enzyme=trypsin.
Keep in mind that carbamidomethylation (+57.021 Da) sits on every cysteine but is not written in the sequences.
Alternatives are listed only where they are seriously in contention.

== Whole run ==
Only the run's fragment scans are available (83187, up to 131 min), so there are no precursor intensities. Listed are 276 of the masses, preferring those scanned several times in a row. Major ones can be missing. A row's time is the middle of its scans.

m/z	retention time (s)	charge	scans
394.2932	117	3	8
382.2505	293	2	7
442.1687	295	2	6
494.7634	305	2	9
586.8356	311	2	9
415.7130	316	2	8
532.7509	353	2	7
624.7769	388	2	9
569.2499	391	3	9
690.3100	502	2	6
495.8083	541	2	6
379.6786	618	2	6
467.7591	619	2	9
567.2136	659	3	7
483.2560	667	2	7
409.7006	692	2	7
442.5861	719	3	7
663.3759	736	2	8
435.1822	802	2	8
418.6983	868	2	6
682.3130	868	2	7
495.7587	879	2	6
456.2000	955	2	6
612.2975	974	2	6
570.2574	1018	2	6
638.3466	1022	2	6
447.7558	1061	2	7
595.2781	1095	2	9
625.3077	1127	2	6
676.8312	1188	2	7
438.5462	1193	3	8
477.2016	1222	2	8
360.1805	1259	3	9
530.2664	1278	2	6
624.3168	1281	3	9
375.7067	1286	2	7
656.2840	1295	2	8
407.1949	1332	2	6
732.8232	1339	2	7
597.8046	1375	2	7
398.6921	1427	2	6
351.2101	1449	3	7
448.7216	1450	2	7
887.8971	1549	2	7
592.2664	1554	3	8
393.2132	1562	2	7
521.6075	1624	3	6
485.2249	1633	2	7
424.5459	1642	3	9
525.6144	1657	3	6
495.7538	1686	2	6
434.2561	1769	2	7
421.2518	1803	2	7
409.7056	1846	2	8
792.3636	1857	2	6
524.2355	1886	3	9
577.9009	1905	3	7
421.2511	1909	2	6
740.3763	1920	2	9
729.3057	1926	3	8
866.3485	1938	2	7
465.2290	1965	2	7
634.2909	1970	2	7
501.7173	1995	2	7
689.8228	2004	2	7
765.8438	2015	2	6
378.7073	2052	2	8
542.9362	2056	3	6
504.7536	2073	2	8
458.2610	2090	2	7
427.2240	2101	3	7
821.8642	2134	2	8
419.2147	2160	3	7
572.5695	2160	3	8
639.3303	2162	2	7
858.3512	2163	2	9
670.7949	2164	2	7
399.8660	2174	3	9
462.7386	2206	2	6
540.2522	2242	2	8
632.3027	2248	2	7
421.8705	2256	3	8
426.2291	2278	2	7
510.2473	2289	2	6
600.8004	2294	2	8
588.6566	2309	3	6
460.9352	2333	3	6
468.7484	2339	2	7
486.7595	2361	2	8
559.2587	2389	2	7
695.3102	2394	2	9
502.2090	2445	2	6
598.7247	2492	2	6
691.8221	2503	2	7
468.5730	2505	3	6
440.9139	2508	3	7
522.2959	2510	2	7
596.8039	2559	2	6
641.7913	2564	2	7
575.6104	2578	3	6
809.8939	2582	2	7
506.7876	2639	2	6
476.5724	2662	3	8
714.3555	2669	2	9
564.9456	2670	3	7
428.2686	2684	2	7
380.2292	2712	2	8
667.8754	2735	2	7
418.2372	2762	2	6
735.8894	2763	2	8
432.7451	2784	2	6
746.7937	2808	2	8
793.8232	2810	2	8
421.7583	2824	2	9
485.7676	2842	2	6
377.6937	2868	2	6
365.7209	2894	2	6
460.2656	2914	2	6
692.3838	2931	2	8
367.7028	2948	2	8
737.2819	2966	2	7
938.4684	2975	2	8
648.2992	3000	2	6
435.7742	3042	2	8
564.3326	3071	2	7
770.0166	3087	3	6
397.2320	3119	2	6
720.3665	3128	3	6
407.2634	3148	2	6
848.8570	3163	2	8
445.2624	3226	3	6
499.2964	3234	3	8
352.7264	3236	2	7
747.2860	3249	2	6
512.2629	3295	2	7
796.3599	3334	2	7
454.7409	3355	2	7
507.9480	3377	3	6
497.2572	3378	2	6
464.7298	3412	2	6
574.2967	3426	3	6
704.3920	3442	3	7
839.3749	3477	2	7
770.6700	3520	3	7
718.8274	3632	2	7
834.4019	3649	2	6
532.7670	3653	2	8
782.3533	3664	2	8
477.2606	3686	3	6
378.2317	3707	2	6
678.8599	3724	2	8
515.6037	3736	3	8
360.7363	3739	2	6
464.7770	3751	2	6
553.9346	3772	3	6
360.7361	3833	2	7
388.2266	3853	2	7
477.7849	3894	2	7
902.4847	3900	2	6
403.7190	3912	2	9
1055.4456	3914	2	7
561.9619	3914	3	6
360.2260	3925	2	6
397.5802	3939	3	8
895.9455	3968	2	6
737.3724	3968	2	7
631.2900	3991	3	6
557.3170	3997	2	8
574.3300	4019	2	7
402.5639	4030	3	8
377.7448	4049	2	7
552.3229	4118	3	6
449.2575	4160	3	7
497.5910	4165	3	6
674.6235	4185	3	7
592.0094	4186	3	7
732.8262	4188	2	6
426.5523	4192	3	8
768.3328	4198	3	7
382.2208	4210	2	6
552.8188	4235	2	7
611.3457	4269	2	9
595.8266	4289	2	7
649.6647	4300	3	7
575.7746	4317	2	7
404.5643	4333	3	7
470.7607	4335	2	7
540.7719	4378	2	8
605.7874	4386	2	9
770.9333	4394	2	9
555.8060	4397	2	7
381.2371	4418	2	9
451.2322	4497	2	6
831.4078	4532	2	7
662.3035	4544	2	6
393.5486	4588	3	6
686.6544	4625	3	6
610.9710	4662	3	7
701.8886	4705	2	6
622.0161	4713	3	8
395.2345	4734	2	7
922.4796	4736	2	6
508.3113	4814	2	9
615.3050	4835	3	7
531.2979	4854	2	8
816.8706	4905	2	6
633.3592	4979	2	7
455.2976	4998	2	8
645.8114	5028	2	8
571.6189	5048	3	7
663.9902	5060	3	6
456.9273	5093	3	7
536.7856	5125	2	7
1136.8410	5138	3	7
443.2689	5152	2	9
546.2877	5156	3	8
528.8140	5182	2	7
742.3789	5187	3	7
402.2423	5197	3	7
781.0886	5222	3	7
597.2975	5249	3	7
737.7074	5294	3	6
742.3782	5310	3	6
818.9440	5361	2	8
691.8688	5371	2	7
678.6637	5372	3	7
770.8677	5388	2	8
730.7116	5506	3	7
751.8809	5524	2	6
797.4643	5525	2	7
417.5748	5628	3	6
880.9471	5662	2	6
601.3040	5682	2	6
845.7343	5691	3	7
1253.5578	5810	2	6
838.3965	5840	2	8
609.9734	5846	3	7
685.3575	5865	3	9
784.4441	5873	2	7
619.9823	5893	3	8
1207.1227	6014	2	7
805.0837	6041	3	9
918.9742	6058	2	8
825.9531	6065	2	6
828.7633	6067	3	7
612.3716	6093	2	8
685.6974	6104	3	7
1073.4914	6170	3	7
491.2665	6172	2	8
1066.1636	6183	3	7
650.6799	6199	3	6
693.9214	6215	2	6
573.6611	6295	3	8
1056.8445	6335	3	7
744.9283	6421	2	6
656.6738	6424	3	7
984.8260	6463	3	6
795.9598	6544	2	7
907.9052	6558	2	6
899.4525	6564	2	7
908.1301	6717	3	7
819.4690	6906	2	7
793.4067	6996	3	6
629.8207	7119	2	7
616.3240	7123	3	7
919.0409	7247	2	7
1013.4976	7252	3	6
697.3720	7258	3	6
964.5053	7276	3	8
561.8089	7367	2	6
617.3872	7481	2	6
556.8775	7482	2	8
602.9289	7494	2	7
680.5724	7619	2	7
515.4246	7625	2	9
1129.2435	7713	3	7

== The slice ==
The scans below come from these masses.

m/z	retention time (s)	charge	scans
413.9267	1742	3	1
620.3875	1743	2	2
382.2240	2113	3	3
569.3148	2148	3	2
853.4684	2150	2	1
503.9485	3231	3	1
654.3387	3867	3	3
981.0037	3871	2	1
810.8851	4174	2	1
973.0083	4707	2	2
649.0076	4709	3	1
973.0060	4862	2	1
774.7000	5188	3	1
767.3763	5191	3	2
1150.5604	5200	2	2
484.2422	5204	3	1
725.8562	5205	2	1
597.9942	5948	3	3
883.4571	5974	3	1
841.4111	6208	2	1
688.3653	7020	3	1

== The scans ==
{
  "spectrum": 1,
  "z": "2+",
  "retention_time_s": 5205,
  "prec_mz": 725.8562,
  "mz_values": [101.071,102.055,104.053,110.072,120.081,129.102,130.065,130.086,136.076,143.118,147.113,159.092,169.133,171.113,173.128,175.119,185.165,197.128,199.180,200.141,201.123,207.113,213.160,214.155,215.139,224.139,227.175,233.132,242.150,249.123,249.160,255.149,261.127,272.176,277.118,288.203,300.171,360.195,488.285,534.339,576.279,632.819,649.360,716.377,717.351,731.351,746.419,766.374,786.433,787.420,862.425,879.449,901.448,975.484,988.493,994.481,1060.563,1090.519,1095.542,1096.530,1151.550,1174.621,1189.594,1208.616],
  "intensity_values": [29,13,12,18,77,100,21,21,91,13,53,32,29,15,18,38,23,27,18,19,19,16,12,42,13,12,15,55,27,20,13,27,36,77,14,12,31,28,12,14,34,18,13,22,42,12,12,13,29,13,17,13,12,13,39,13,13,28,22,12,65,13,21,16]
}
Fragment ions: 175.119: y(1) +R, 534.339: y(4) +IFV, 649.360: y(5) +D, 786.433: y(6) +H, 901.448: y(7) +D, 988.493: y(8) +S, 1151.550: y(9) +Y, 576.279: y(9) 2+, 632.819: y(10) 2+ +L, 300.171: b(2) +WL, 272.176: a(2), 717.351: parent-NH3 2+, 110.072: immonium H, 120.081: immonium F, 136.076: immonium Y, 159.092: immonium W
Putative IDs:
  WLYSDHDIFVR [99%]

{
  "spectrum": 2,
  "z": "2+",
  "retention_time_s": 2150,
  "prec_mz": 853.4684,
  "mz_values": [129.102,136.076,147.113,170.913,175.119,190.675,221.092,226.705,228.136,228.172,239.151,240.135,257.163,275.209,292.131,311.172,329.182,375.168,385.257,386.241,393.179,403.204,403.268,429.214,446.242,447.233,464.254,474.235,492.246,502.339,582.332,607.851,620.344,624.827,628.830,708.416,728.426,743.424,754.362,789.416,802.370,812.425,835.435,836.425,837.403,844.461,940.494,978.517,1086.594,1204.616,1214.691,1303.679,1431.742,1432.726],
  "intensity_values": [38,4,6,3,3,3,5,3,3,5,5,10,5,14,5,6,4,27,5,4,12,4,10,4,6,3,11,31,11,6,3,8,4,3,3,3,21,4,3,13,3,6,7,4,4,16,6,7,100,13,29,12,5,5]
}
Fragment ions: 147.113: y(1) +K, 275.209: y(2) +K, 403.268: y(3) +Q, 502.339: y(4) +V, 728.426: y(6) +PE, 1086.594: y(9) +PFN, 1214.691: y(10) +K, 607.851: y(10) 2+, 743.424: y(13) 2+ +ATV, 221.092: b(2) +YG, 292.131: b(3) +A, 393.179: b(4) +T, 492.246: b(5) +V, 620.344: b(6) +K, 978.517: b(9) +PFN, 1204.616: b(11) +PE, 1303.679: b(12) +V, 1431.742: b(13) +Q, 129.102: y(1)-H2O, 385.257: y(3)-H2O, 386.241: y(3)-NH3, 375.168: b(4)-H2O, 474.235: b(5)-H2O, 464.254: a(5), 844.461: parent-H2O 2+, 228.136: int(VQ), 228.172: int(VK), 257.163: int(QK), 329.182: int(GATV), 136.076: immonium Y
Putative IDs:
  YGATVKPFNPEVQKK [99%]

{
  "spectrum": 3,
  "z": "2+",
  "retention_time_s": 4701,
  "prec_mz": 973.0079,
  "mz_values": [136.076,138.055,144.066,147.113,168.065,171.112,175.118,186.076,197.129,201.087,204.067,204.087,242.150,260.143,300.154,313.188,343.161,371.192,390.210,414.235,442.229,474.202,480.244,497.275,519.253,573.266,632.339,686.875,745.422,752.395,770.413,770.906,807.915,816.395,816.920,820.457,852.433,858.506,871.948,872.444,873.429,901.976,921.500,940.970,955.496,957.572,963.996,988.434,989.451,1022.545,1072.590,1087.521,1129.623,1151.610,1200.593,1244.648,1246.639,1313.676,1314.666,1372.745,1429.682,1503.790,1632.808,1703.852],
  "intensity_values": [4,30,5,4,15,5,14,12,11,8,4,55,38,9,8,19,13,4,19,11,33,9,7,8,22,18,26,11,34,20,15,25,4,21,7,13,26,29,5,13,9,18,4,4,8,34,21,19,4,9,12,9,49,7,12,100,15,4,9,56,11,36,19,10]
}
Fragment ions: 175.118: y(1) +R, 390.210: y(3) +NT, 519.253: y(4) +E, 632.339: y(5) +L, 745.422: y(6) +L, 858.506: y(7) +I, 957.572: y(8) +V, 1072.590: y(9) +D, 1129.623: y(10) +G, 1244.648: y(11) +D, 1372.745: y(12) +K, 686.875: y(12) 2+, 1503.790: y(13) +M, 752.395: y(13) 2+, 1632.808: y(14) +E, 816.920: y(14) 2+, 1703.852: y(15) +A, 852.433: y(15) 2+, 901.976: y(16) 2+ +V, 242.150: b(3) +AAV, 313.188: b(4) +A, 442.229: b(5) +E, 573.266: b(6) +M, 816.395: b(8) +KD, 988.434: b(10) +GD, 1087.521: b(11) +V, 1200.593: b(12) +I, 1313.676: b(13) +L, 807.915: y(14)-H2O 2+, 414.235: a(5), 963.996: parent-H2O 2+, 171.112: int(AV), 201.087: int(AE), 260.143: int(MK), 300.154: int(VAE), 371.192: int(AVAE)
Putative IDs:
  AAVAEMKDGDVILLENTR [99%]

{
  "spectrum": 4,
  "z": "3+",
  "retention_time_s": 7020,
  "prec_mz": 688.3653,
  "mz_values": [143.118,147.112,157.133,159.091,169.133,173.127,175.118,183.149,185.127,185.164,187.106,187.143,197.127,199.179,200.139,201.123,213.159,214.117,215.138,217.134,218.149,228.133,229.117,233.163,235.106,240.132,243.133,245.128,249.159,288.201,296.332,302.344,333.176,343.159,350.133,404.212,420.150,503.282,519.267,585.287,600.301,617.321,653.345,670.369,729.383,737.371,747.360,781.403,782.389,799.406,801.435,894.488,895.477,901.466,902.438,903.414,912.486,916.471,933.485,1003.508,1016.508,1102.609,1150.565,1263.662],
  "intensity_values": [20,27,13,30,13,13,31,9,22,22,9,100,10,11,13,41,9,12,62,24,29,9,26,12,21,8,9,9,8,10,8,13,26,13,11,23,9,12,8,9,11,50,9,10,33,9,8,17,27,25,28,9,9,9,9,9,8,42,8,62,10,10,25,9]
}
Fragment ions: 147.112: y(1) +K, 218.149: y(2) +A, 333.176: y(3) +D, 404.212: y(4) +A, 503.282: y(5) +V, 617.321: y(6) +N, 801.435: y(8) +LA, 916.471: y(9) +D, 1003.508: y(10) +S, 1150.565: y(11) +F, 1263.662: y(12) +I, 215.138: b(2) +TI, 670.369: b(6), 799.406: b(7) +E, 912.486: b(8) +I, 200.139: y(2)-H2O, 201.123: y(2)-NH3, 600.301: y(6)-NH3, 197.127: b(2)-H2O, 653.345: b(6)-NH3, 781.403: b(7)-H2O, 782.389: b(7)-NH3, 894.488: b(8)-H2O, 895.477: b(8)-NH3, 187.143: a(2), 157.133: int(LA-CO), 185.127: int(LA), 214.117: int(NV), 228.133: int(NL), 229.117: int(ID), 235.106: int(FS), 243.133: int(LE), 343.159: int(IDN), 350.133: int(FSD)
Putative IDs:
  TIIDNLEIFSDLANVADAK with an M+1 precursor [99%]

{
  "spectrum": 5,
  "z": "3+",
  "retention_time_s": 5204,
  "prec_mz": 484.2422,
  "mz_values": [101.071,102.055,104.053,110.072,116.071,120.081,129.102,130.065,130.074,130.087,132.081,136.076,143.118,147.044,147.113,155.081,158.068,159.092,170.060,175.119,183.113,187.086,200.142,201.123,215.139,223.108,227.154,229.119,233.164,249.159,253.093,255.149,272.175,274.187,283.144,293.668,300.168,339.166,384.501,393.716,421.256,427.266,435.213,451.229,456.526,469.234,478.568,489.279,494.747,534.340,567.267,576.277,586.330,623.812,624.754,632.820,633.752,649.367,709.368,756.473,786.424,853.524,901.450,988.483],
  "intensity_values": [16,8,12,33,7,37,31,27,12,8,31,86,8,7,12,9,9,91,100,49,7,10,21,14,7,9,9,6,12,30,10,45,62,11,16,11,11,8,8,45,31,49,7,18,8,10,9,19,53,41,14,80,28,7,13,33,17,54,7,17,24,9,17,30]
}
Same neutral mass as scan 1, at another charge and at about the same time. Recurring here: scan 1's y(1), y(4), y(5), y(6), y(7), y(8), y(9) 2+ and y(10) 2+.
Fragment ions: 175.119: y(1) +R, 274.187: y(2) +V, 421.256: y(3) +F, 534.340: y(4) +I, 649.367: y(5) +D, 786.424: y(6) +H, 393.716: y(6) 2+, 901.450: y(7) +D, 451.229: y(7) 2+, 988.483: y(8) +S, 494.747: y(8) 2+, 576.277: y(9) 2+ +Y, 632.820: y(10) 2+ +L, 300.168: b(2) +WL, 567.267: y(9)-H2O 2+, 623.812: y(10)-H2O 2+, 272.175: a(2), 478.568: parent-NH3 3+, 201.123: int(DI-CO), 229.119: int(DI), 253.093: int(DH), 110.072: immonium H, 120.081: immonium F, 136.076: immonium Y, 159.092: immonium W
Putative IDs:
  WLYSDHDIFVR [99%]

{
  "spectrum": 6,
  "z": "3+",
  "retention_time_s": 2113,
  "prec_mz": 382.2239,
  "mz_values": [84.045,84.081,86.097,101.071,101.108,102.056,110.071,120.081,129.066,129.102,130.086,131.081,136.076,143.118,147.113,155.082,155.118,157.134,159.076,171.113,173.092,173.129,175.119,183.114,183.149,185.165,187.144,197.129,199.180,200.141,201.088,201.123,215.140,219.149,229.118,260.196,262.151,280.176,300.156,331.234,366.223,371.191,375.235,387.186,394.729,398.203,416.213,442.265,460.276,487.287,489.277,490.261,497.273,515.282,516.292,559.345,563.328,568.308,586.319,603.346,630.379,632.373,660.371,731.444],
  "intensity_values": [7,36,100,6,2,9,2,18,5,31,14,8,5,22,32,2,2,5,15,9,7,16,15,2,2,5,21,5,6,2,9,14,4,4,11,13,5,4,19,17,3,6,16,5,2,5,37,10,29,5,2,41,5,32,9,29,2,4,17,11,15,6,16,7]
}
Fragment ions: 147.113: y(1) +K, 260.196: y(2) +I, 331.234: y(3) +A, 460.276: y(4) +E, 559.345: y(5) +V, 280.176: y(5) 2+, 630.379: y(6) +A, 200.141: b(2) +KA, 416.213: b(4) +TD, 515.282: b(5) +V, 586.319: b(6) +A, 129.102: y(1)-H2O, 130.086: y(1)-NH3, 442.265: y(4)-H2O, 183.114: b(2)-NH3, 398.203: b(4)-H2O, 497.273: b(5)-H2O, 568.308: b(6)-H2O, 101.108: a(1), 487.287: a(5), 143.118: int(VA-CO), 155.082: int(AT-H2O), 171.113: int(VA), 173.092: int(AT), 201.088: int(EA), 201.123: int(VE-CO), 229.118: int(VE), 300.156: int(AVE), 371.191: int(AVEA), 387.186: int(ATDV), 84.045: immonium E-H2O, 84.081: immonium K-NH3, 86.097: immonium L/I, 102.056: immonium E
Putative IDs:
  KATDVAVEAIK [99%]

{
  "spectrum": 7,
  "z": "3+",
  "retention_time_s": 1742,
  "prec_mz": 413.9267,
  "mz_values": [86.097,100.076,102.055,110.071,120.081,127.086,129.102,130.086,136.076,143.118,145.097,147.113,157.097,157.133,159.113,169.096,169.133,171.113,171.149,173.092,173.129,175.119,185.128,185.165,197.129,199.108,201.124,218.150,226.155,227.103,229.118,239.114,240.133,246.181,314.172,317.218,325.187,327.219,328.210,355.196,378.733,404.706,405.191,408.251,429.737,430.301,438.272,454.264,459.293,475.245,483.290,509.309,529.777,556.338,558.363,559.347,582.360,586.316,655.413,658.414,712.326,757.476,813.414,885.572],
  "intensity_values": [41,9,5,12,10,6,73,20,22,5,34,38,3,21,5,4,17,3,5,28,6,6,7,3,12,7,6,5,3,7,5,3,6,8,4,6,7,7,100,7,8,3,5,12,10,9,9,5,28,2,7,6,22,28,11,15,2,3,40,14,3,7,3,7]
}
Fragment ions: 147.113: y(1) +K, 246.181: y(2) +V, 317.218: y(3) +A, 159.113: y(3) 2+, 430.301: y(4) +L, 559.347: y(5) +E, 658.414: y(6) +V, 757.476: y(7) +V, 885.572: y(8) +K, 556.338: y(10) 2+ +PE, 226.155: b(2) +KP, 355.196: b(3) +E, 483.290: b(4) +K, 582.360: b(5) +V, 129.102: y(1)-H2O, 130.086: y(1)-NH3, 169.096: b(3)-H2O 2+, 408.251: parent-NH3 3+, 314.172: int(ELA), 454.264: int(PEKV), 86.097: immonium L/I, 102.055: immonium E
Putative IDs:
  KPEKVVELAVK [99%]

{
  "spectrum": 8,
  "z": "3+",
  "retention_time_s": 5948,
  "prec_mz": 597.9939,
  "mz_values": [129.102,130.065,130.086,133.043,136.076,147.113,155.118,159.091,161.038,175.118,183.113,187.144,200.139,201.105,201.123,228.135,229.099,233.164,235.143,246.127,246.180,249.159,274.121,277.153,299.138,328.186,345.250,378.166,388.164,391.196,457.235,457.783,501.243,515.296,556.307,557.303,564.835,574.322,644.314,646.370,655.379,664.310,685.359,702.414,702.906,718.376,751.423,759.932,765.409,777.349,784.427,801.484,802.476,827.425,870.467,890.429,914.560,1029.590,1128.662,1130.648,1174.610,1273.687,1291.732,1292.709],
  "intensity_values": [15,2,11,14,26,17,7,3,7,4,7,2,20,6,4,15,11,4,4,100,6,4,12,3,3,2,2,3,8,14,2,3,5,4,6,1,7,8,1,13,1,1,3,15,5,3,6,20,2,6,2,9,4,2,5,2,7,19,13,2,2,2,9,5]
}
Fragment ions: 147.113: y(1) +K, 246.180: y(2) +V, 345.250: y(3) +V, 574.322: y(5) +ND, 702.414: y(6) +K, 801.484: y(7) +V, 914.560: y(8) +L, 457.783: y(8) 2+, 1029.590: y(9) +D, 515.296: y(9) 2+, 1128.662: y(10) +V, 564.835: y(10) 2+, 1291.732: y(11) +Y, 646.370: y(11) 2+, 702.906: y(12) 2+ +L, 759.932: y(13) 2+ +N, 274.121: b(2) +CI, 388.164: b(3) +N, 501.243: b(4) +L, 664.310: b(5) +Y, 129.102: y(1)-H2O, 130.086: y(1)-NH3, 556.307: y(5)-H2O, 751.423: y(13)-NH3 2+, 133.043: a(1), 246.127: a(2), 200.139: int(IN-CO), 228.135: int(IN), 249.159: int(LY-CO), 277.153: int(LY), 328.186: int(VDL), 378.166: int(YVD), 391.196: int(NLY), 136.076: immonium Y
Putative IDs:
  CINLYVDLVKNDVVK [99%]

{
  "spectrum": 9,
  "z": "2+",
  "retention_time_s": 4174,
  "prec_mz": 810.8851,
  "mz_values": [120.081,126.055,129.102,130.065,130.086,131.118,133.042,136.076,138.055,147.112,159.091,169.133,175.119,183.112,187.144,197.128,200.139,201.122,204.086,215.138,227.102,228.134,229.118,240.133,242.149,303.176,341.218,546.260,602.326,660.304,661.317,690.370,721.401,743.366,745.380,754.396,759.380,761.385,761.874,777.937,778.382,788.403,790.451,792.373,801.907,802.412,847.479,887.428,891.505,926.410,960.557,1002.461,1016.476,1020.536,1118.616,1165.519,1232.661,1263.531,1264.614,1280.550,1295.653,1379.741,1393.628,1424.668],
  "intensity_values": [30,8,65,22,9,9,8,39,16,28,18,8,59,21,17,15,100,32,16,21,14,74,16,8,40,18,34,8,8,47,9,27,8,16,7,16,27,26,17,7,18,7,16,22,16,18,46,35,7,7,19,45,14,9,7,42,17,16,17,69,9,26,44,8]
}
Fragment ions: 175.119: y(1) +R, 303.176: y(2) +Q, 546.260: y(4) +NE, 660.304: y(5) +N, 759.380: y(6) +V, 887.428: y(7) +Q, 1002.461: y(8) +D, 1165.519: y(9) +Y, 1280.550: y(10) +D, 1393.628: y(11) +L, 228.134: b(2) +NL, 341.218: b(3) +L, 1263.531: y(10)-NH3, 200.139: a(2), 201.122: int(LD-CO), 229.118: int(LD), 136.076: immonium Y
Putative IDs:
  NLLDYDQVNNEQR [99%]

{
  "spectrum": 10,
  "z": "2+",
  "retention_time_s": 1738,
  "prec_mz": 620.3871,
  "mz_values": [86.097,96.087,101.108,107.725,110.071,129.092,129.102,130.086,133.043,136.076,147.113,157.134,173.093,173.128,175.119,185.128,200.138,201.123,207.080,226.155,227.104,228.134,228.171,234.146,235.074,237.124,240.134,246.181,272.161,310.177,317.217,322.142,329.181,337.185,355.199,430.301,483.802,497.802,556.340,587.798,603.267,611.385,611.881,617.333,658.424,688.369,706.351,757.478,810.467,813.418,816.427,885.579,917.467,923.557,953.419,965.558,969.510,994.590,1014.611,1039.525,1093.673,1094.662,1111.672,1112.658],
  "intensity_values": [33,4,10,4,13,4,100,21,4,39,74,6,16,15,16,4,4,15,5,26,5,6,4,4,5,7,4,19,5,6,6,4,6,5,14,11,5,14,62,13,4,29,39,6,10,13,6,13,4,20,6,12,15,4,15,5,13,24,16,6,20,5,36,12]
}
The same neutral mass as scan 7, in a different charge state and at about the same time. Shared peaks include that scan's y(1), y(2), y(3), y(4), y(6), y(7), y(8) and y(10) 2+.
Fragment ions: 147.113: y(1) +K, 246.181: y(2) +V, 317.217: y(3) +A, 430.301: y(4) +L, 658.424: y(6) +VE, 757.478: y(7) +V, 885.579: y(8) +K, 1014.611: y(9) +E, 1111.672: y(10) +P, 556.340: y(10) 2+, 226.155: b(2) +KP, 355.199: b(3) +E, 810.467: b(7), 923.557: b(8) +L, 994.590: b(9) +A, 497.802: b(9) 2+, 1093.673: b(10) +V, 129.102: y(1)-H2O, 130.086: y(1)-NH3, 228.171: y(2)-H2O, 1094.662: y(10)-NH3, 337.185: b(3)-H2O, 101.108: a(1), 611.385: parent-H2O 2+, 611.881: parent-NH3 2+, 157.134: int(LA-CO), 185.128: int(LA), 227.104: int(PE), 86.097: immonium L/I
Putative IDs:
  KPEKVVELAVK [99%]

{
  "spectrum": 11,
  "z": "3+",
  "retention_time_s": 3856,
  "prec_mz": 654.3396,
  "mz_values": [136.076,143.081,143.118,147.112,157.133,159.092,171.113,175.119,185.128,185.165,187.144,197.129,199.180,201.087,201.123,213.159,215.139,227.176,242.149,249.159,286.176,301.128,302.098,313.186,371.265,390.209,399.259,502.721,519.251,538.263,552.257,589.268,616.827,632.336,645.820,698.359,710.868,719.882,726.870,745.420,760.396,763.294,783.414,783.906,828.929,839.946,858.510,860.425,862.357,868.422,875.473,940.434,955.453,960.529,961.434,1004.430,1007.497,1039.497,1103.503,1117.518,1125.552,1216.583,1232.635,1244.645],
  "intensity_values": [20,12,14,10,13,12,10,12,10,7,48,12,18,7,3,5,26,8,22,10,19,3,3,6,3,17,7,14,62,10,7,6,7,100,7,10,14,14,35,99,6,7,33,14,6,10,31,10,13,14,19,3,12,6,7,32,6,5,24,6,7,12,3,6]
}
Against scan 3, this peptide measures about 16.00 Da heavier. Shared peaks include that scan's b(4), y(1), y(3), y(4), y(5), y(6), y(7) and y(11). Shifted by that mass, divided by the ion's charge: scan 3's b(6) to 589.268, b(10) to 1004.430, b(11) to 1103.503, b(12) to 1216.583, y(13) 2+ to 760.396.
Fragment ions: 175.119: y(1) +R, 390.209: y(3) +NT, 519.251: y(4) +E, 632.336: y(5) +L, 745.420: y(6) +L, 858.510: y(7) +I, 1244.645: y(11), 760.396: y(13) 2+ +M[Oxidation]K, 860.425: y(15) 2+ +AE, 143.081: b(2) +AA, 242.149: b(3) +V, 313.186: b(4) +A, 589.268: b(6) +EM[Oxidation], 1004.430: b(10), 502.721: b(10) 2+, 1103.503: b(11) +V, 552.257: b(11) 2+, 1216.583: b(12) +I, 940.434: b(10)-CH4SO, 1039.497: b(11)-CH4SO, 143.118: int(AV-CO), 171.113: int(AV), 185.165: int(VI-CO), 199.180: int(IL-CO), 201.087: int(AE), 213.159: int(VI), 227.176: int(IL)
Putative IDs:
  AAVAEM[Oxidation]KDGDVILLENTR [99%]

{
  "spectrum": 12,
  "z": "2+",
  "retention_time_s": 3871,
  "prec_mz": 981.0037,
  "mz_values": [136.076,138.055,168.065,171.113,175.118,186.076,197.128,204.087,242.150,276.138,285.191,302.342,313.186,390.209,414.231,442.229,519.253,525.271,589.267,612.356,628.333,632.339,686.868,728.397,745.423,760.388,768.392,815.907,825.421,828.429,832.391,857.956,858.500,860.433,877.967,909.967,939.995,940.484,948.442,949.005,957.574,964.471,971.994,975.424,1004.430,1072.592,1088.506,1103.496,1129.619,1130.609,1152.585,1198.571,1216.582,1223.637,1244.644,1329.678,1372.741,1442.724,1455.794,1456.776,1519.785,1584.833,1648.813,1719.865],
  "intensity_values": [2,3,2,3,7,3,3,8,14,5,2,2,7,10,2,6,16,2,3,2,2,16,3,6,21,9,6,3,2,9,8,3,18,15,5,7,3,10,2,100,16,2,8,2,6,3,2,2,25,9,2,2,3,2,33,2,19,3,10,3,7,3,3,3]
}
The same neutral mass as scan 11, in a different charge state and at about the same time. The peaks in common include that scan's y(3), y(4), y(5), y(6), y(7), y(11), y(13) 2+ and y(15) 2+.
Fragment ions: 175.118: y(1) +R, 390.209: y(3) +NT, 519.253: y(4) +E, 632.339: y(5) +L, 745.423: y(6) +L, 858.500: y(7) +I, 957.574: y(8) +V, 1072.592: y(9) +D, 1129.619: y(10) +G, 1244.644: y(11) +D, 1372.741: y(12) +K, 686.868: y(12) 2+, 1519.785: y(13) +M[Oxidation], 760.388: y(13) 2+, 1648.813: y(14) +E, 1719.865: y(15) +A, 860.433: y(15) 2+, 909.967: y(16) 2+ +V, 242.150: b(3) +AAV, 313.186: b(4) +A, 442.229: b(5) +E, 589.267: b(6) +M[Oxidation], 832.391: b(8) +KD, 1004.430: b(10) +GD, 1103.496: b(11) +V, 1216.582: b(12) +I, 1329.678: b(13) +L, 728.397: y(6)-NH3, 815.907: y(14)-H2O 2+, 828.429: y(15)-CH4SO 2+, 877.967: y(16)-CH4SO 2+, 768.392: b(8)-CH4SO, 1152.585: b(12)-CH4SO, 1198.571: b(12)-H2O, 285.191: a(4), 414.231: a(5), 949.005: parent-CH4SO 2+, 971.994: parent-H2O 2+, 171.113: int(AV), 276.138: int(M[Oxidation]K)
Putative IDs:
  AAVAEM[Oxidation]KDGDVILLENTR [99%]

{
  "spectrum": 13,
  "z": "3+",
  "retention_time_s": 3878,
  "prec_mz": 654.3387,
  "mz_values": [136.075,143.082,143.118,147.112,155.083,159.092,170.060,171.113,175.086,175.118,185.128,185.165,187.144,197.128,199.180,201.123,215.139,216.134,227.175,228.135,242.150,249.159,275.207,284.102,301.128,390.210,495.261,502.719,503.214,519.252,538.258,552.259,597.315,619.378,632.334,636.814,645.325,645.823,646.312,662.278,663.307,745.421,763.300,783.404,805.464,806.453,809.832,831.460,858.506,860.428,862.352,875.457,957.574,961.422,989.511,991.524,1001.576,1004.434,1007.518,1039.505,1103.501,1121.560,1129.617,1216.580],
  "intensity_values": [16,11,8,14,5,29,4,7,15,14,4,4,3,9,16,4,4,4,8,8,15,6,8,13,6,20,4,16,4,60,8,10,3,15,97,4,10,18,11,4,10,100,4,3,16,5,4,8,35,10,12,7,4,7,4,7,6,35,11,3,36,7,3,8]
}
The same neutral mass as scan 12, at another charge and at about the same time. Shared peaks include scan 12's y(3), y(4), y(5), y(6), y(7), y(8), y(10) and y(15) 2+.
Fragment ions: 175.118: y(1) +R, 390.210: y(3) +NT, 519.252: y(4) +E, 632.334: y(5) +L, 745.421: y(6) +L, 858.506: y(7) +I, 957.574: y(8) +V, 1129.617: y(10) +GD, 860.428: y(15) 2+, 143.082: b(2) +AA, 242.150: b(3) +V, 1004.434: b(10), 502.719: b(10) 2+, 1103.501: b(11) +V, 552.259: b(11) 2+, 1216.580: b(12) +I, 1039.505: b(11)-CH4SO, 143.118: int(AV-CO), 171.113: int(AV), 199.180: int(IL-CO), 227.175: int(IL)
Putative IDs:
  AAVAEM[Oxidation]KDGDVILLENTR [85%]
  AAVADM[Oxidation]KDGEVILLENTR [15%]
The fragments do not clearly separate these candidates.

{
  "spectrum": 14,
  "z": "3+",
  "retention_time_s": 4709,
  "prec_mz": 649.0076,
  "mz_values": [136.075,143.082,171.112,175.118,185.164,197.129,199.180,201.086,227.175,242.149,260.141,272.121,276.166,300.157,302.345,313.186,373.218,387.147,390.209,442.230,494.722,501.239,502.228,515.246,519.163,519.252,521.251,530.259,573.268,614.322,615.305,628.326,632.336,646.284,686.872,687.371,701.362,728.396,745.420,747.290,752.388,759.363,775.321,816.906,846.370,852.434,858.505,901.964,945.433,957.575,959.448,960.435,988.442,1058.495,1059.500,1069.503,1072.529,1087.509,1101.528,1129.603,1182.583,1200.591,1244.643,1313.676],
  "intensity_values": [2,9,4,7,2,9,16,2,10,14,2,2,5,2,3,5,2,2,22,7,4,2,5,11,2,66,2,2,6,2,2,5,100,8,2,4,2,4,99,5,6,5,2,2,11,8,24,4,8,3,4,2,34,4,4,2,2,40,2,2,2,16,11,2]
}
The same neutral mass as scan 3, at another charge and at about the same time. Recurring here: that scan's y(7), y(8), y(11), y(12) 2+, y(13) 2+, y(14) 2+, y(15) 2+ and y(16) 2+.
Fragment ions: 175.118: y(1) +R, 276.166: y(2) +T, 390.209: y(3) +N, 519.252: y(4) +E, 632.336: y(5) +L, 745.420: y(6) +L, 373.218: y(6) 2+, 858.505: y(7) +I, 957.575: y(8) +V, 1244.643: y(11) +DGD, 686.872: y(12) 2+ +K, 752.388: y(13) 2+ +M, 816.906: y(14) 2+ +E, 852.434: y(15) 2+ +A, 901.964: y(16) 2+ +V, 143.082: b(2) +AA, 242.149: b(3) +V, 313.186: b(4) +A, 442.230: b(5) +E, 573.268: b(6) +M, 701.362: b(7) +K, 988.442: b(10) +DGD, 494.722: b(10) 2+, 1087.509: b(11) +V, 1200.591: b(12) +I, 1313.676: b(13) +L, 501.239: y(4)-H2O, 502.228: y(4)-NH3, 614.322: y(5)-H2O, 615.305: y(5)-NH3, 728.396: y(6)-NH3, 1069.503: b(11)-H2O, 1182.583: b(12)-H2O, 171.112: int(AV), 199.180: int(IL-CO), 201.086: int(AE), 227.175: int(IL), 260.141: int(MK), 272.121: int(GDV), 300.157: int(VAE), 387.147: int(DGDV)
Putative IDs:
  AAVAEMKDGDVILLENTR [99%]

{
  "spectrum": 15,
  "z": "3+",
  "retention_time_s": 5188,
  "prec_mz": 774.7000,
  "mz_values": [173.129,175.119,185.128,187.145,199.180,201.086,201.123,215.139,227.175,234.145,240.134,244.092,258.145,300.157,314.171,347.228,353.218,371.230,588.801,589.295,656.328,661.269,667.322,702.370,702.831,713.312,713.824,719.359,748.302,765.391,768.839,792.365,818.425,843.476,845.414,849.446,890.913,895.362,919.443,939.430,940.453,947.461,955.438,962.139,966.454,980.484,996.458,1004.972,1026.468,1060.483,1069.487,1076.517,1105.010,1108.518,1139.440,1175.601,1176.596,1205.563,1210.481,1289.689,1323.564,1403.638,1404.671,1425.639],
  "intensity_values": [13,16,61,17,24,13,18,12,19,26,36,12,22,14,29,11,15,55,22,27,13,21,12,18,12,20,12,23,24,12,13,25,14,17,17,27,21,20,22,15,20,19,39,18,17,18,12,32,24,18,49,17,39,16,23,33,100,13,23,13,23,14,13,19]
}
Fragment ions: 234.145: y(2) +SK, 347.228: y(3) +I, 719.359: y(6) +NEE, 818.425: y(7) +V, 947.461: y(8) +E, 1076.517: y(9) +E, 1425.639: y(12) +PTE[Cation:Na], 713.312: y(12) 2+, 890.913: y(15) 2+ +NIQ, 955.438: y(16) 2+ +E, 1004.972: y(17) 2+ +V, 1069.487: y(18) 2+ +E, 1105.010: y(19) 2+ +A, 185.128: b(2) +IA, 314.171: b(3) +E, 656.328: b(6) +VEN, 768.839: y(13)-NH3 2+, 996.458: y(17)-NH3 2+, 1060.483: y(18)-H2O 2+, 300.157: int(AEV)
Putative IDs:
  IAEVENIQPTEEEVNEEISK, carrying a sodium ion in place of a proton (+21.982 Da) at an undetermined site [90%]

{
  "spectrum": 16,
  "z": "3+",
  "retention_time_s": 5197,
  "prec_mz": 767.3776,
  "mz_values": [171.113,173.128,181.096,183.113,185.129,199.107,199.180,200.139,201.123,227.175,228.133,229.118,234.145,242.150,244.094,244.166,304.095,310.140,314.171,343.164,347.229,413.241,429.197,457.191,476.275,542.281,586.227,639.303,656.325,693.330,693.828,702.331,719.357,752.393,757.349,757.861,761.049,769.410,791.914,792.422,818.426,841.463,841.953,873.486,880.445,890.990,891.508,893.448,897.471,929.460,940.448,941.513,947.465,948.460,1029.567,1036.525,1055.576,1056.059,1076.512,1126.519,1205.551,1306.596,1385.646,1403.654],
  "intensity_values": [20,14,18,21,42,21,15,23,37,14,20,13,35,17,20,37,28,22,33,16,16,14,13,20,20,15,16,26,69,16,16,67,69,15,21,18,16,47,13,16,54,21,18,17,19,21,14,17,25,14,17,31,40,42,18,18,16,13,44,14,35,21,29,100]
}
Against scan 15, this peptide measures about 21.97 Da lighter. Recurring here: scan 15's b(3), b(6), y(2), y(3), y(6), y(7), y(8) and y(9). Shifted by that mass, divided by the ion's charge: scan 15's y(12) to 1403.654, y(12) 2+ to 702.331.
Fragment ions: 234.145: y(2) +SK, 347.229: y(3) +I, 476.275: y(4) +E, 719.357: y(6) +NE, 818.426: y(7) +V, 947.465: y(8) +E, 1076.512: y(9) +E, 1205.551: y(10) +E, 1306.596: y(11) +T, 1403.654: y(12) +P, 702.331: y(12) 2+, 185.129: b(2) +IA, 314.171: b(3) +E, 413.241: b(4) +V, 542.281: b(5) +E, 656.325: b(6) +N, 769.410: b(7) +I, 897.471: b(8) +Q, 929.460: y(8)-H2O, 1385.646: y(12)-H2O, 693.330: y(12)-H2O 2+, 757.349: y(13)-H2O 2+, 639.303: b(6)-NH3, 880.445: b(8)-NH3, 171.113: int(PT-CO), 173.128: int(IS-CO), 181.096: int(PT-H2O), 183.113: int(IS-H2O), 199.107: int(PT), 200.139: int(NI-CO), 201.123: int(IS), 228.133: int(NI), 229.118: int(EV), 242.150: int(IQ), 244.094: int(EN), 343.164: int(VEN), 429.197: int(AEVE), 457.191: int(PTEE), 693.828: y(12)-H2O 2+ isotope
Putative IDs:
  IAEVENIQPTEEEVNEEISK [99%]

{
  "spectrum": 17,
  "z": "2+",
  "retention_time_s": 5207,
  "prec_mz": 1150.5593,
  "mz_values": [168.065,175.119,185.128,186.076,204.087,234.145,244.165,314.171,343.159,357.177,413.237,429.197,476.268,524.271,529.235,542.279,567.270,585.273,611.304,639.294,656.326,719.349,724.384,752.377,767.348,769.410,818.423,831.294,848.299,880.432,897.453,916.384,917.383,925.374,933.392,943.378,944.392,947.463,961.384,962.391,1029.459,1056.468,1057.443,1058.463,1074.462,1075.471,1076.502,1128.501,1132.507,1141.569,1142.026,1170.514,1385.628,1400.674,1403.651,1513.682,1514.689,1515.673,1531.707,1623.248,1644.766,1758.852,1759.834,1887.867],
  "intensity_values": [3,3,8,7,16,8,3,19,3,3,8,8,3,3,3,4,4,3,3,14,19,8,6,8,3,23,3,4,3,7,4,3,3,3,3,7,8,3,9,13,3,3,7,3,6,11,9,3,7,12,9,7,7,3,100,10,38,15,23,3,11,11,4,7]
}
The same neutral mass as scan 16, in a different charge state and at about the same time. The peaks in common include scan 16's b(8), y(2), y(4), y(6), y(7), y(8), y(9) and y(12).
Fragment ions: 234.145: y(2) +SK, 476.268: y(4) +EI, 719.349: y(6) +NE, 818.423: y(7) +V, 947.463: y(8) +E, 1076.502: y(9) +E, 1403.651: y(12) +PTE, 1531.707: y(13) +Q, 1644.766: y(14) +I, 1758.852: y(15) +N, 1887.867: y(16) +E, 185.128: b(2) +IA, 314.171: b(3) +E, 413.237: b(4) +V, 542.279: b(5) +E, 656.326: b(6) +N, 769.410: b(7) +I, 897.453: b(8) +Q, 1385.628: y(12)-H2O, 1513.682: y(13)-H2O, 1514.689: y(13)-NH3, 524.271: b(5)-H2O, 639.294: b(6)-NH3, 752.377: b(7)-NH3, 880.432: b(8)-NH3, 1141.569: parent-H2O 2+, 1142.026: parent-NH3 2+, 343.159: int(VEN), 357.177: int(ENI), 429.197: int(AEVE)
Putative IDs:
  IAEVENIQPTEEEVNEEISK [99%]

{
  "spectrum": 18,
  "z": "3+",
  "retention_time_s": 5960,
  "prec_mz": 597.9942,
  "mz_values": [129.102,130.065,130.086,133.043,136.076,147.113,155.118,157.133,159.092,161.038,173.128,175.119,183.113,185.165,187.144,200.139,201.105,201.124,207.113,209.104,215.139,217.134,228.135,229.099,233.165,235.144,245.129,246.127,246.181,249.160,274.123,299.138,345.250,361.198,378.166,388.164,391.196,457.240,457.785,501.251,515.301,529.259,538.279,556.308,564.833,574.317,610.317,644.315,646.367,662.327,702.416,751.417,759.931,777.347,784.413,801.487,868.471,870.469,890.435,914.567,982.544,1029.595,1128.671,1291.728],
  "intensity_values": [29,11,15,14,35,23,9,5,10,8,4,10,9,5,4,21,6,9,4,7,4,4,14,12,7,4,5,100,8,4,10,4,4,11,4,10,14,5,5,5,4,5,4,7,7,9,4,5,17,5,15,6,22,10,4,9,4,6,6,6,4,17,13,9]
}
The same precursor as scan 8 and at about the same time. Shared peaks include that scan's y(8) 2+, y(9), y(9) 2+, y(10), y(10) 2+, y(11), y(11) 2+ and y(13) 2+.
Fragment ions: 147.113: y(1) +K, 246.181: y(2) +V, 345.250: y(3) +V, 173.128: y(3) 2+, 574.317: y(5) +ND, 702.416: y(6) +K, 801.487: y(7) +V, 914.567: y(8) +L, 457.785: y(8) 2+, 1029.595: y(9) +D, 515.301: y(9) 2+, 1128.671: y(10) +V, 564.833: y(10) 2+, 1291.728: y(11) +Y, 646.367: y(11) 2+, 759.931: y(13) 2+ +NL, 274.123: b(2) +CI, 388.164: b(3) +N, 501.251: b(4) +L, 129.102: y(1)-H2O, 130.086: y(1)-NH3, 556.308: y(5)-H2O, 751.417: y(13)-NH3 2+, 133.043: a(1), 246.127: a(2), 200.139: int(IN-CO), 228.135: int(IN), 378.166: int(YVD), 391.196: int(NLY), 457.240: int(VKND), 136.076: immonium Y
Putative IDs:
  CINLYVDLVKNDVVK [99%]

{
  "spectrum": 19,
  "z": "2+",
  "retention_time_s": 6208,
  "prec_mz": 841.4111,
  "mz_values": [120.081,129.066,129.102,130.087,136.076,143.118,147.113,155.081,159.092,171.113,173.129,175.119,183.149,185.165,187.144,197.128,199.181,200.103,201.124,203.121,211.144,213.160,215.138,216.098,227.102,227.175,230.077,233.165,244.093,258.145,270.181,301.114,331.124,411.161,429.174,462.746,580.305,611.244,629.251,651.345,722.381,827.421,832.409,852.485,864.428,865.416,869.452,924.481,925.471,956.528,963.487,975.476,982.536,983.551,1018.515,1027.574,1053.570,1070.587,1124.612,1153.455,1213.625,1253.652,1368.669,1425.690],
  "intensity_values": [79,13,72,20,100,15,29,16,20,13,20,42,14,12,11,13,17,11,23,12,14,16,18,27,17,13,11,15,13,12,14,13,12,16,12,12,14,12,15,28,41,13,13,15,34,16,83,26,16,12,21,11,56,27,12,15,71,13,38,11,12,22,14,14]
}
Fragment ions: 175.119: y(1) +R, 580.305: y(4) +EIY, 651.345: y(5) +A, 722.381: y(6) +A, 869.452: y(7) +F, 982.536: y(8) +L, 1053.570: y(9) +A, 1124.612: y(10) +A, 1253.652: y(11) +E, 1368.669: y(12) +D, 1425.690: y(13) +G, 129.066: b(2) +AG, 200.103: b(3) +A, 429.174: b(6) +GGD, 629.251: b(8) +EA, 411.161: b(6)-H2O, 611.244: b(8)-H2O, 832.409: parent-H2O 2+, 230.077: int(GGD), 301.114: int(AGGD), 120.081: immonium F, 136.076: immonium Y
Putative IDs:
  AGAGGDEAALFAAEIYR [99%]

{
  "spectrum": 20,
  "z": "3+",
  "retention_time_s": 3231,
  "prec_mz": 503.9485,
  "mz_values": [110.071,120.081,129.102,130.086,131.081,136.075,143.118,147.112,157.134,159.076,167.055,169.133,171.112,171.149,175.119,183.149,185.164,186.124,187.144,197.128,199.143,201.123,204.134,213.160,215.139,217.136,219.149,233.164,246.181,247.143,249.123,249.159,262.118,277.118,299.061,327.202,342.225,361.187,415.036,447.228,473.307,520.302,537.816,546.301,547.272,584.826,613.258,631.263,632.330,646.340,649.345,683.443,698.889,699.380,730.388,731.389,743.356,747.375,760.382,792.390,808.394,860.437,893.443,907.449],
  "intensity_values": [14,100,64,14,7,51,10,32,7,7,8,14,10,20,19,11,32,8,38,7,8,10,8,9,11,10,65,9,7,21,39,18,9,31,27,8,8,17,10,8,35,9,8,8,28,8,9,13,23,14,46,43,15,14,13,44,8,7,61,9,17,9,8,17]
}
Fragment ions: 147.112: y(1) +K, 473.307: y(4) +PTK, 683.443: y(6) +PL, 342.225: y(6) 2+, 631.263: b(7), 129.102: y(1)-H2O, 130.086: y(1)-NH3, 613.258: b(7)-H2O
Putative IDs:
  N[Deamidated]GSQVSGPVPLPTKK [60%]

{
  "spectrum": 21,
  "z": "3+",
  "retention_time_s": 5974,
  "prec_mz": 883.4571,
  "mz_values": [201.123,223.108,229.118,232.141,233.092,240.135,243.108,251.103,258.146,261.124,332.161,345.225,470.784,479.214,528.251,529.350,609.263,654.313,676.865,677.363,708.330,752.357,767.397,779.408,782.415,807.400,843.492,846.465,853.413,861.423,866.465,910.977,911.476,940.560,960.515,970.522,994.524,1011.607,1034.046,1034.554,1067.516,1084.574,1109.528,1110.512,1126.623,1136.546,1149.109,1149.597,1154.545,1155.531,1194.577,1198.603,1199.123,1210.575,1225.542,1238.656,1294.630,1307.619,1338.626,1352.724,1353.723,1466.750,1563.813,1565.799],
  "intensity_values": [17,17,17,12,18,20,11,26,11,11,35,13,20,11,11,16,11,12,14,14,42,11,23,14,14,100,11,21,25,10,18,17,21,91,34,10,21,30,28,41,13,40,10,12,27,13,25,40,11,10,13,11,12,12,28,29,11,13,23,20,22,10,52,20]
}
Fragment ions: 232.141: y(2) +GR, 345.225: y(3) +I, 529.350: y(5) +AI, 1353.723: y(13), 677.363: y(13) 2+, 911.476: y(17) 2+, 1034.554: y(19) 2+ +FV, 1149.597: y(21) 2+ +ET, 1199.123: y(22) 2+ +V, 251.103: b(2) +YS, 479.214: b(4) +VE, 1294.630: b(11), 1238.656: y(12)-H2O, 233.092: b(2)-H2O, 332.161: b(3)-H2O, 752.357: b(13)-NH3 2+, 223.108: a(2)
Putative IDs:
  YSVETFVEKPNPEDAPSDLAIIGR with an M+1 precursor [90%]

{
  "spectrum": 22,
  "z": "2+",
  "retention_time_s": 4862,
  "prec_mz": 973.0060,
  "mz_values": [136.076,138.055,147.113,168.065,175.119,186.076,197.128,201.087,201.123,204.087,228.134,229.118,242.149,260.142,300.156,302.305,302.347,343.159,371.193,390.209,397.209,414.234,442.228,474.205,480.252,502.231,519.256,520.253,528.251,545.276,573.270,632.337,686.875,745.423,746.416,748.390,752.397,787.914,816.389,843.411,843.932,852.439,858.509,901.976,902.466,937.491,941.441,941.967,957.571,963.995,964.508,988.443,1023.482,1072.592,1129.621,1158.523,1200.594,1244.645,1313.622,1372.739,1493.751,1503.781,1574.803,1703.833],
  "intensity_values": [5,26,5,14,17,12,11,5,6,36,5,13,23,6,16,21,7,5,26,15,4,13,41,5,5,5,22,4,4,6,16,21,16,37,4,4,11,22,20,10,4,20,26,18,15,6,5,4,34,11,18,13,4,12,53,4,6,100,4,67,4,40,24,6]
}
Fragment ions: 175.119: y(1) +R, 390.209: y(3) +NT, 519.256: y(4) +E, 632.337: y(5) +L, 745.423: y(6) +L, 858.509: y(7) +I, 957.571: y(8) +V, 1072.592: y(9) +D, 1129.621: y(10) +G, 1244.645: y(11) +D, 1372.739: y(12) +K, 686.875: y(12) 2+, 1503.781: y(13) +M, 752.397: y(13) 2+, 1574.803: y(14) +A, 787.914: y(14) 2+, 852.439: y(15) 2+ +E, 901.976: y(16) 2+ +V, 937.491: y(17) 2+ +A, 242.149: b(3) +AAV, 371.193: b(4) +E, 442.228: b(5) +A, 573.270: b(6) +M, 816.389: b(8) +KD, 988.443: b(10) +GD, 1200.594: b(12) +VI, 502.231: y(4)-NH3, 843.932: y(15)-NH3 2+, 414.234: a(5), 545.276: a(6), 963.995: parent-H2O 2+, 964.508: parent-NH3 2+, 201.087: int(EA), 201.123: int(VE-CO), 229.118: int(VE), 260.142: int(MK), 300.156: int(AVE)
Putative IDs:
  AAVEAMKDGDVILLENTR [45%]
  AAVAEMKDGDVILLENTR [30%]
The order of two neighbouring residues is in doubt.

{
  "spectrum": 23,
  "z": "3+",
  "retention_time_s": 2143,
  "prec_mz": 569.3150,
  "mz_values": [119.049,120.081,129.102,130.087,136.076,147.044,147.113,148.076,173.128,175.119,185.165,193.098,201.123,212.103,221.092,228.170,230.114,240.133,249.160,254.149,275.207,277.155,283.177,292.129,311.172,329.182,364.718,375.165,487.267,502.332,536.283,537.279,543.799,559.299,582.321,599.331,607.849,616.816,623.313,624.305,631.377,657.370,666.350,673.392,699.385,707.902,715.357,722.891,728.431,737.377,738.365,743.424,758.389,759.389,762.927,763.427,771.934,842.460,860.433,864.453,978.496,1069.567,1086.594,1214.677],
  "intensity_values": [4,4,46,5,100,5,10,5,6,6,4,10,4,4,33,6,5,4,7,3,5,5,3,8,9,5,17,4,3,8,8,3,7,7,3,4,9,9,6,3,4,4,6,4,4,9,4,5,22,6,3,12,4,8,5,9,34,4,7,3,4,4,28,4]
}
Same neutral mass as scan 2, in a different charge state and at about the same time. The peaks in common include that scan's y(1), y(2), y(4), y(6), y(9), y(10), y(10) 2+ and y(13) 2+.
Fragment ions: 147.113: y(1) +K, 275.207: y(2) +K, 502.332: y(4) +VQ, 631.377: y(5) +E, 728.431: y(6) +P, 364.718: y(6) 2+, 842.460: y(7) +N, 1086.594: y(9) +PF, 543.799: y(9) 2+, 1214.677: y(10) +K, 607.849: y(10) 2+, 707.902: y(12) 2+ +TV, 743.424: y(13) 2+ +A, 771.934: y(14) 2+ +G, 221.092: b(2) +YG, 292.129: b(3) +A, 864.453: b(8), 978.496: b(9) +N, 129.102: y(1)-H2O, 130.087: y(1)-NH3, 1069.567: y(9)-NH3, 599.331: y(10)-NH3 2+, 762.927: y(14)-H2O 2+, 763.427: y(14)-NH3 2+, 375.165: b(4)-H2O, 699.385: b(7)-H2O, 193.098: a(2), 173.128: int(TV-CO), 201.123: int(TV), 212.103: int(NP), 228.170: int(VK), 230.114: int(GAT), 329.182: int(GATV), 487.267: int(KPFN), 582.321: int(PEVQK), 120.081: immonium F, 136.076: immonium Y
Putative IDs:
  YGATVKPFNPEVQKK [99%]

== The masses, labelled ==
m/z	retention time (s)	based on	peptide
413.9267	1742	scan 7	KPEKVVELAVK
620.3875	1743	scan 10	KPEKVVELAVK
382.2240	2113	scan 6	KATDVAVEAIK
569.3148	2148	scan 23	YGATVKPFNPEVQKK
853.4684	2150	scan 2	YGATVKPFNPEVQKK
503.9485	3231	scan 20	N[Deamidated]GSQVSGPVPLPTKK (uncertain)
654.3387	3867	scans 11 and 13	AAVAEM[Oxidation]KDGDVILLENTR
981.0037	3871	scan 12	AAVAEM[Oxidation]KDGDVILLENTR
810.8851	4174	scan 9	NLLDYDQVNNEQR
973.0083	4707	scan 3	AAVAEMKDGDVILLENTR
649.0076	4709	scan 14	AAVAEMKDGDVILLENTR
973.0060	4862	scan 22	AAVEAMKDGDVILLENTR (only a guess)
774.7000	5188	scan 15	IAEVENIQPTEEEVNEEISK with a sodium ion in place of a proton (+21.982 Da); the site is not settled
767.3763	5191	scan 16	IAEVENIQPTEEEVNEEISK
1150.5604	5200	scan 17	IAEVENIQPTEEEVNEEISK
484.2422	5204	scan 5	WLYSDHDIFVR
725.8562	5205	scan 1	WLYSDHDIFVR
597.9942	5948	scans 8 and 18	CINLYVDLVKNDVVK
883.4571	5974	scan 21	YSVETFVEKPNPEDAPSDLAIIGR with an M+1 precursor
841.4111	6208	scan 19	AGAGGDEAALFAAEIYR
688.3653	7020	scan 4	TIIDNLEIFSDLANVADAK with an M+1 precursor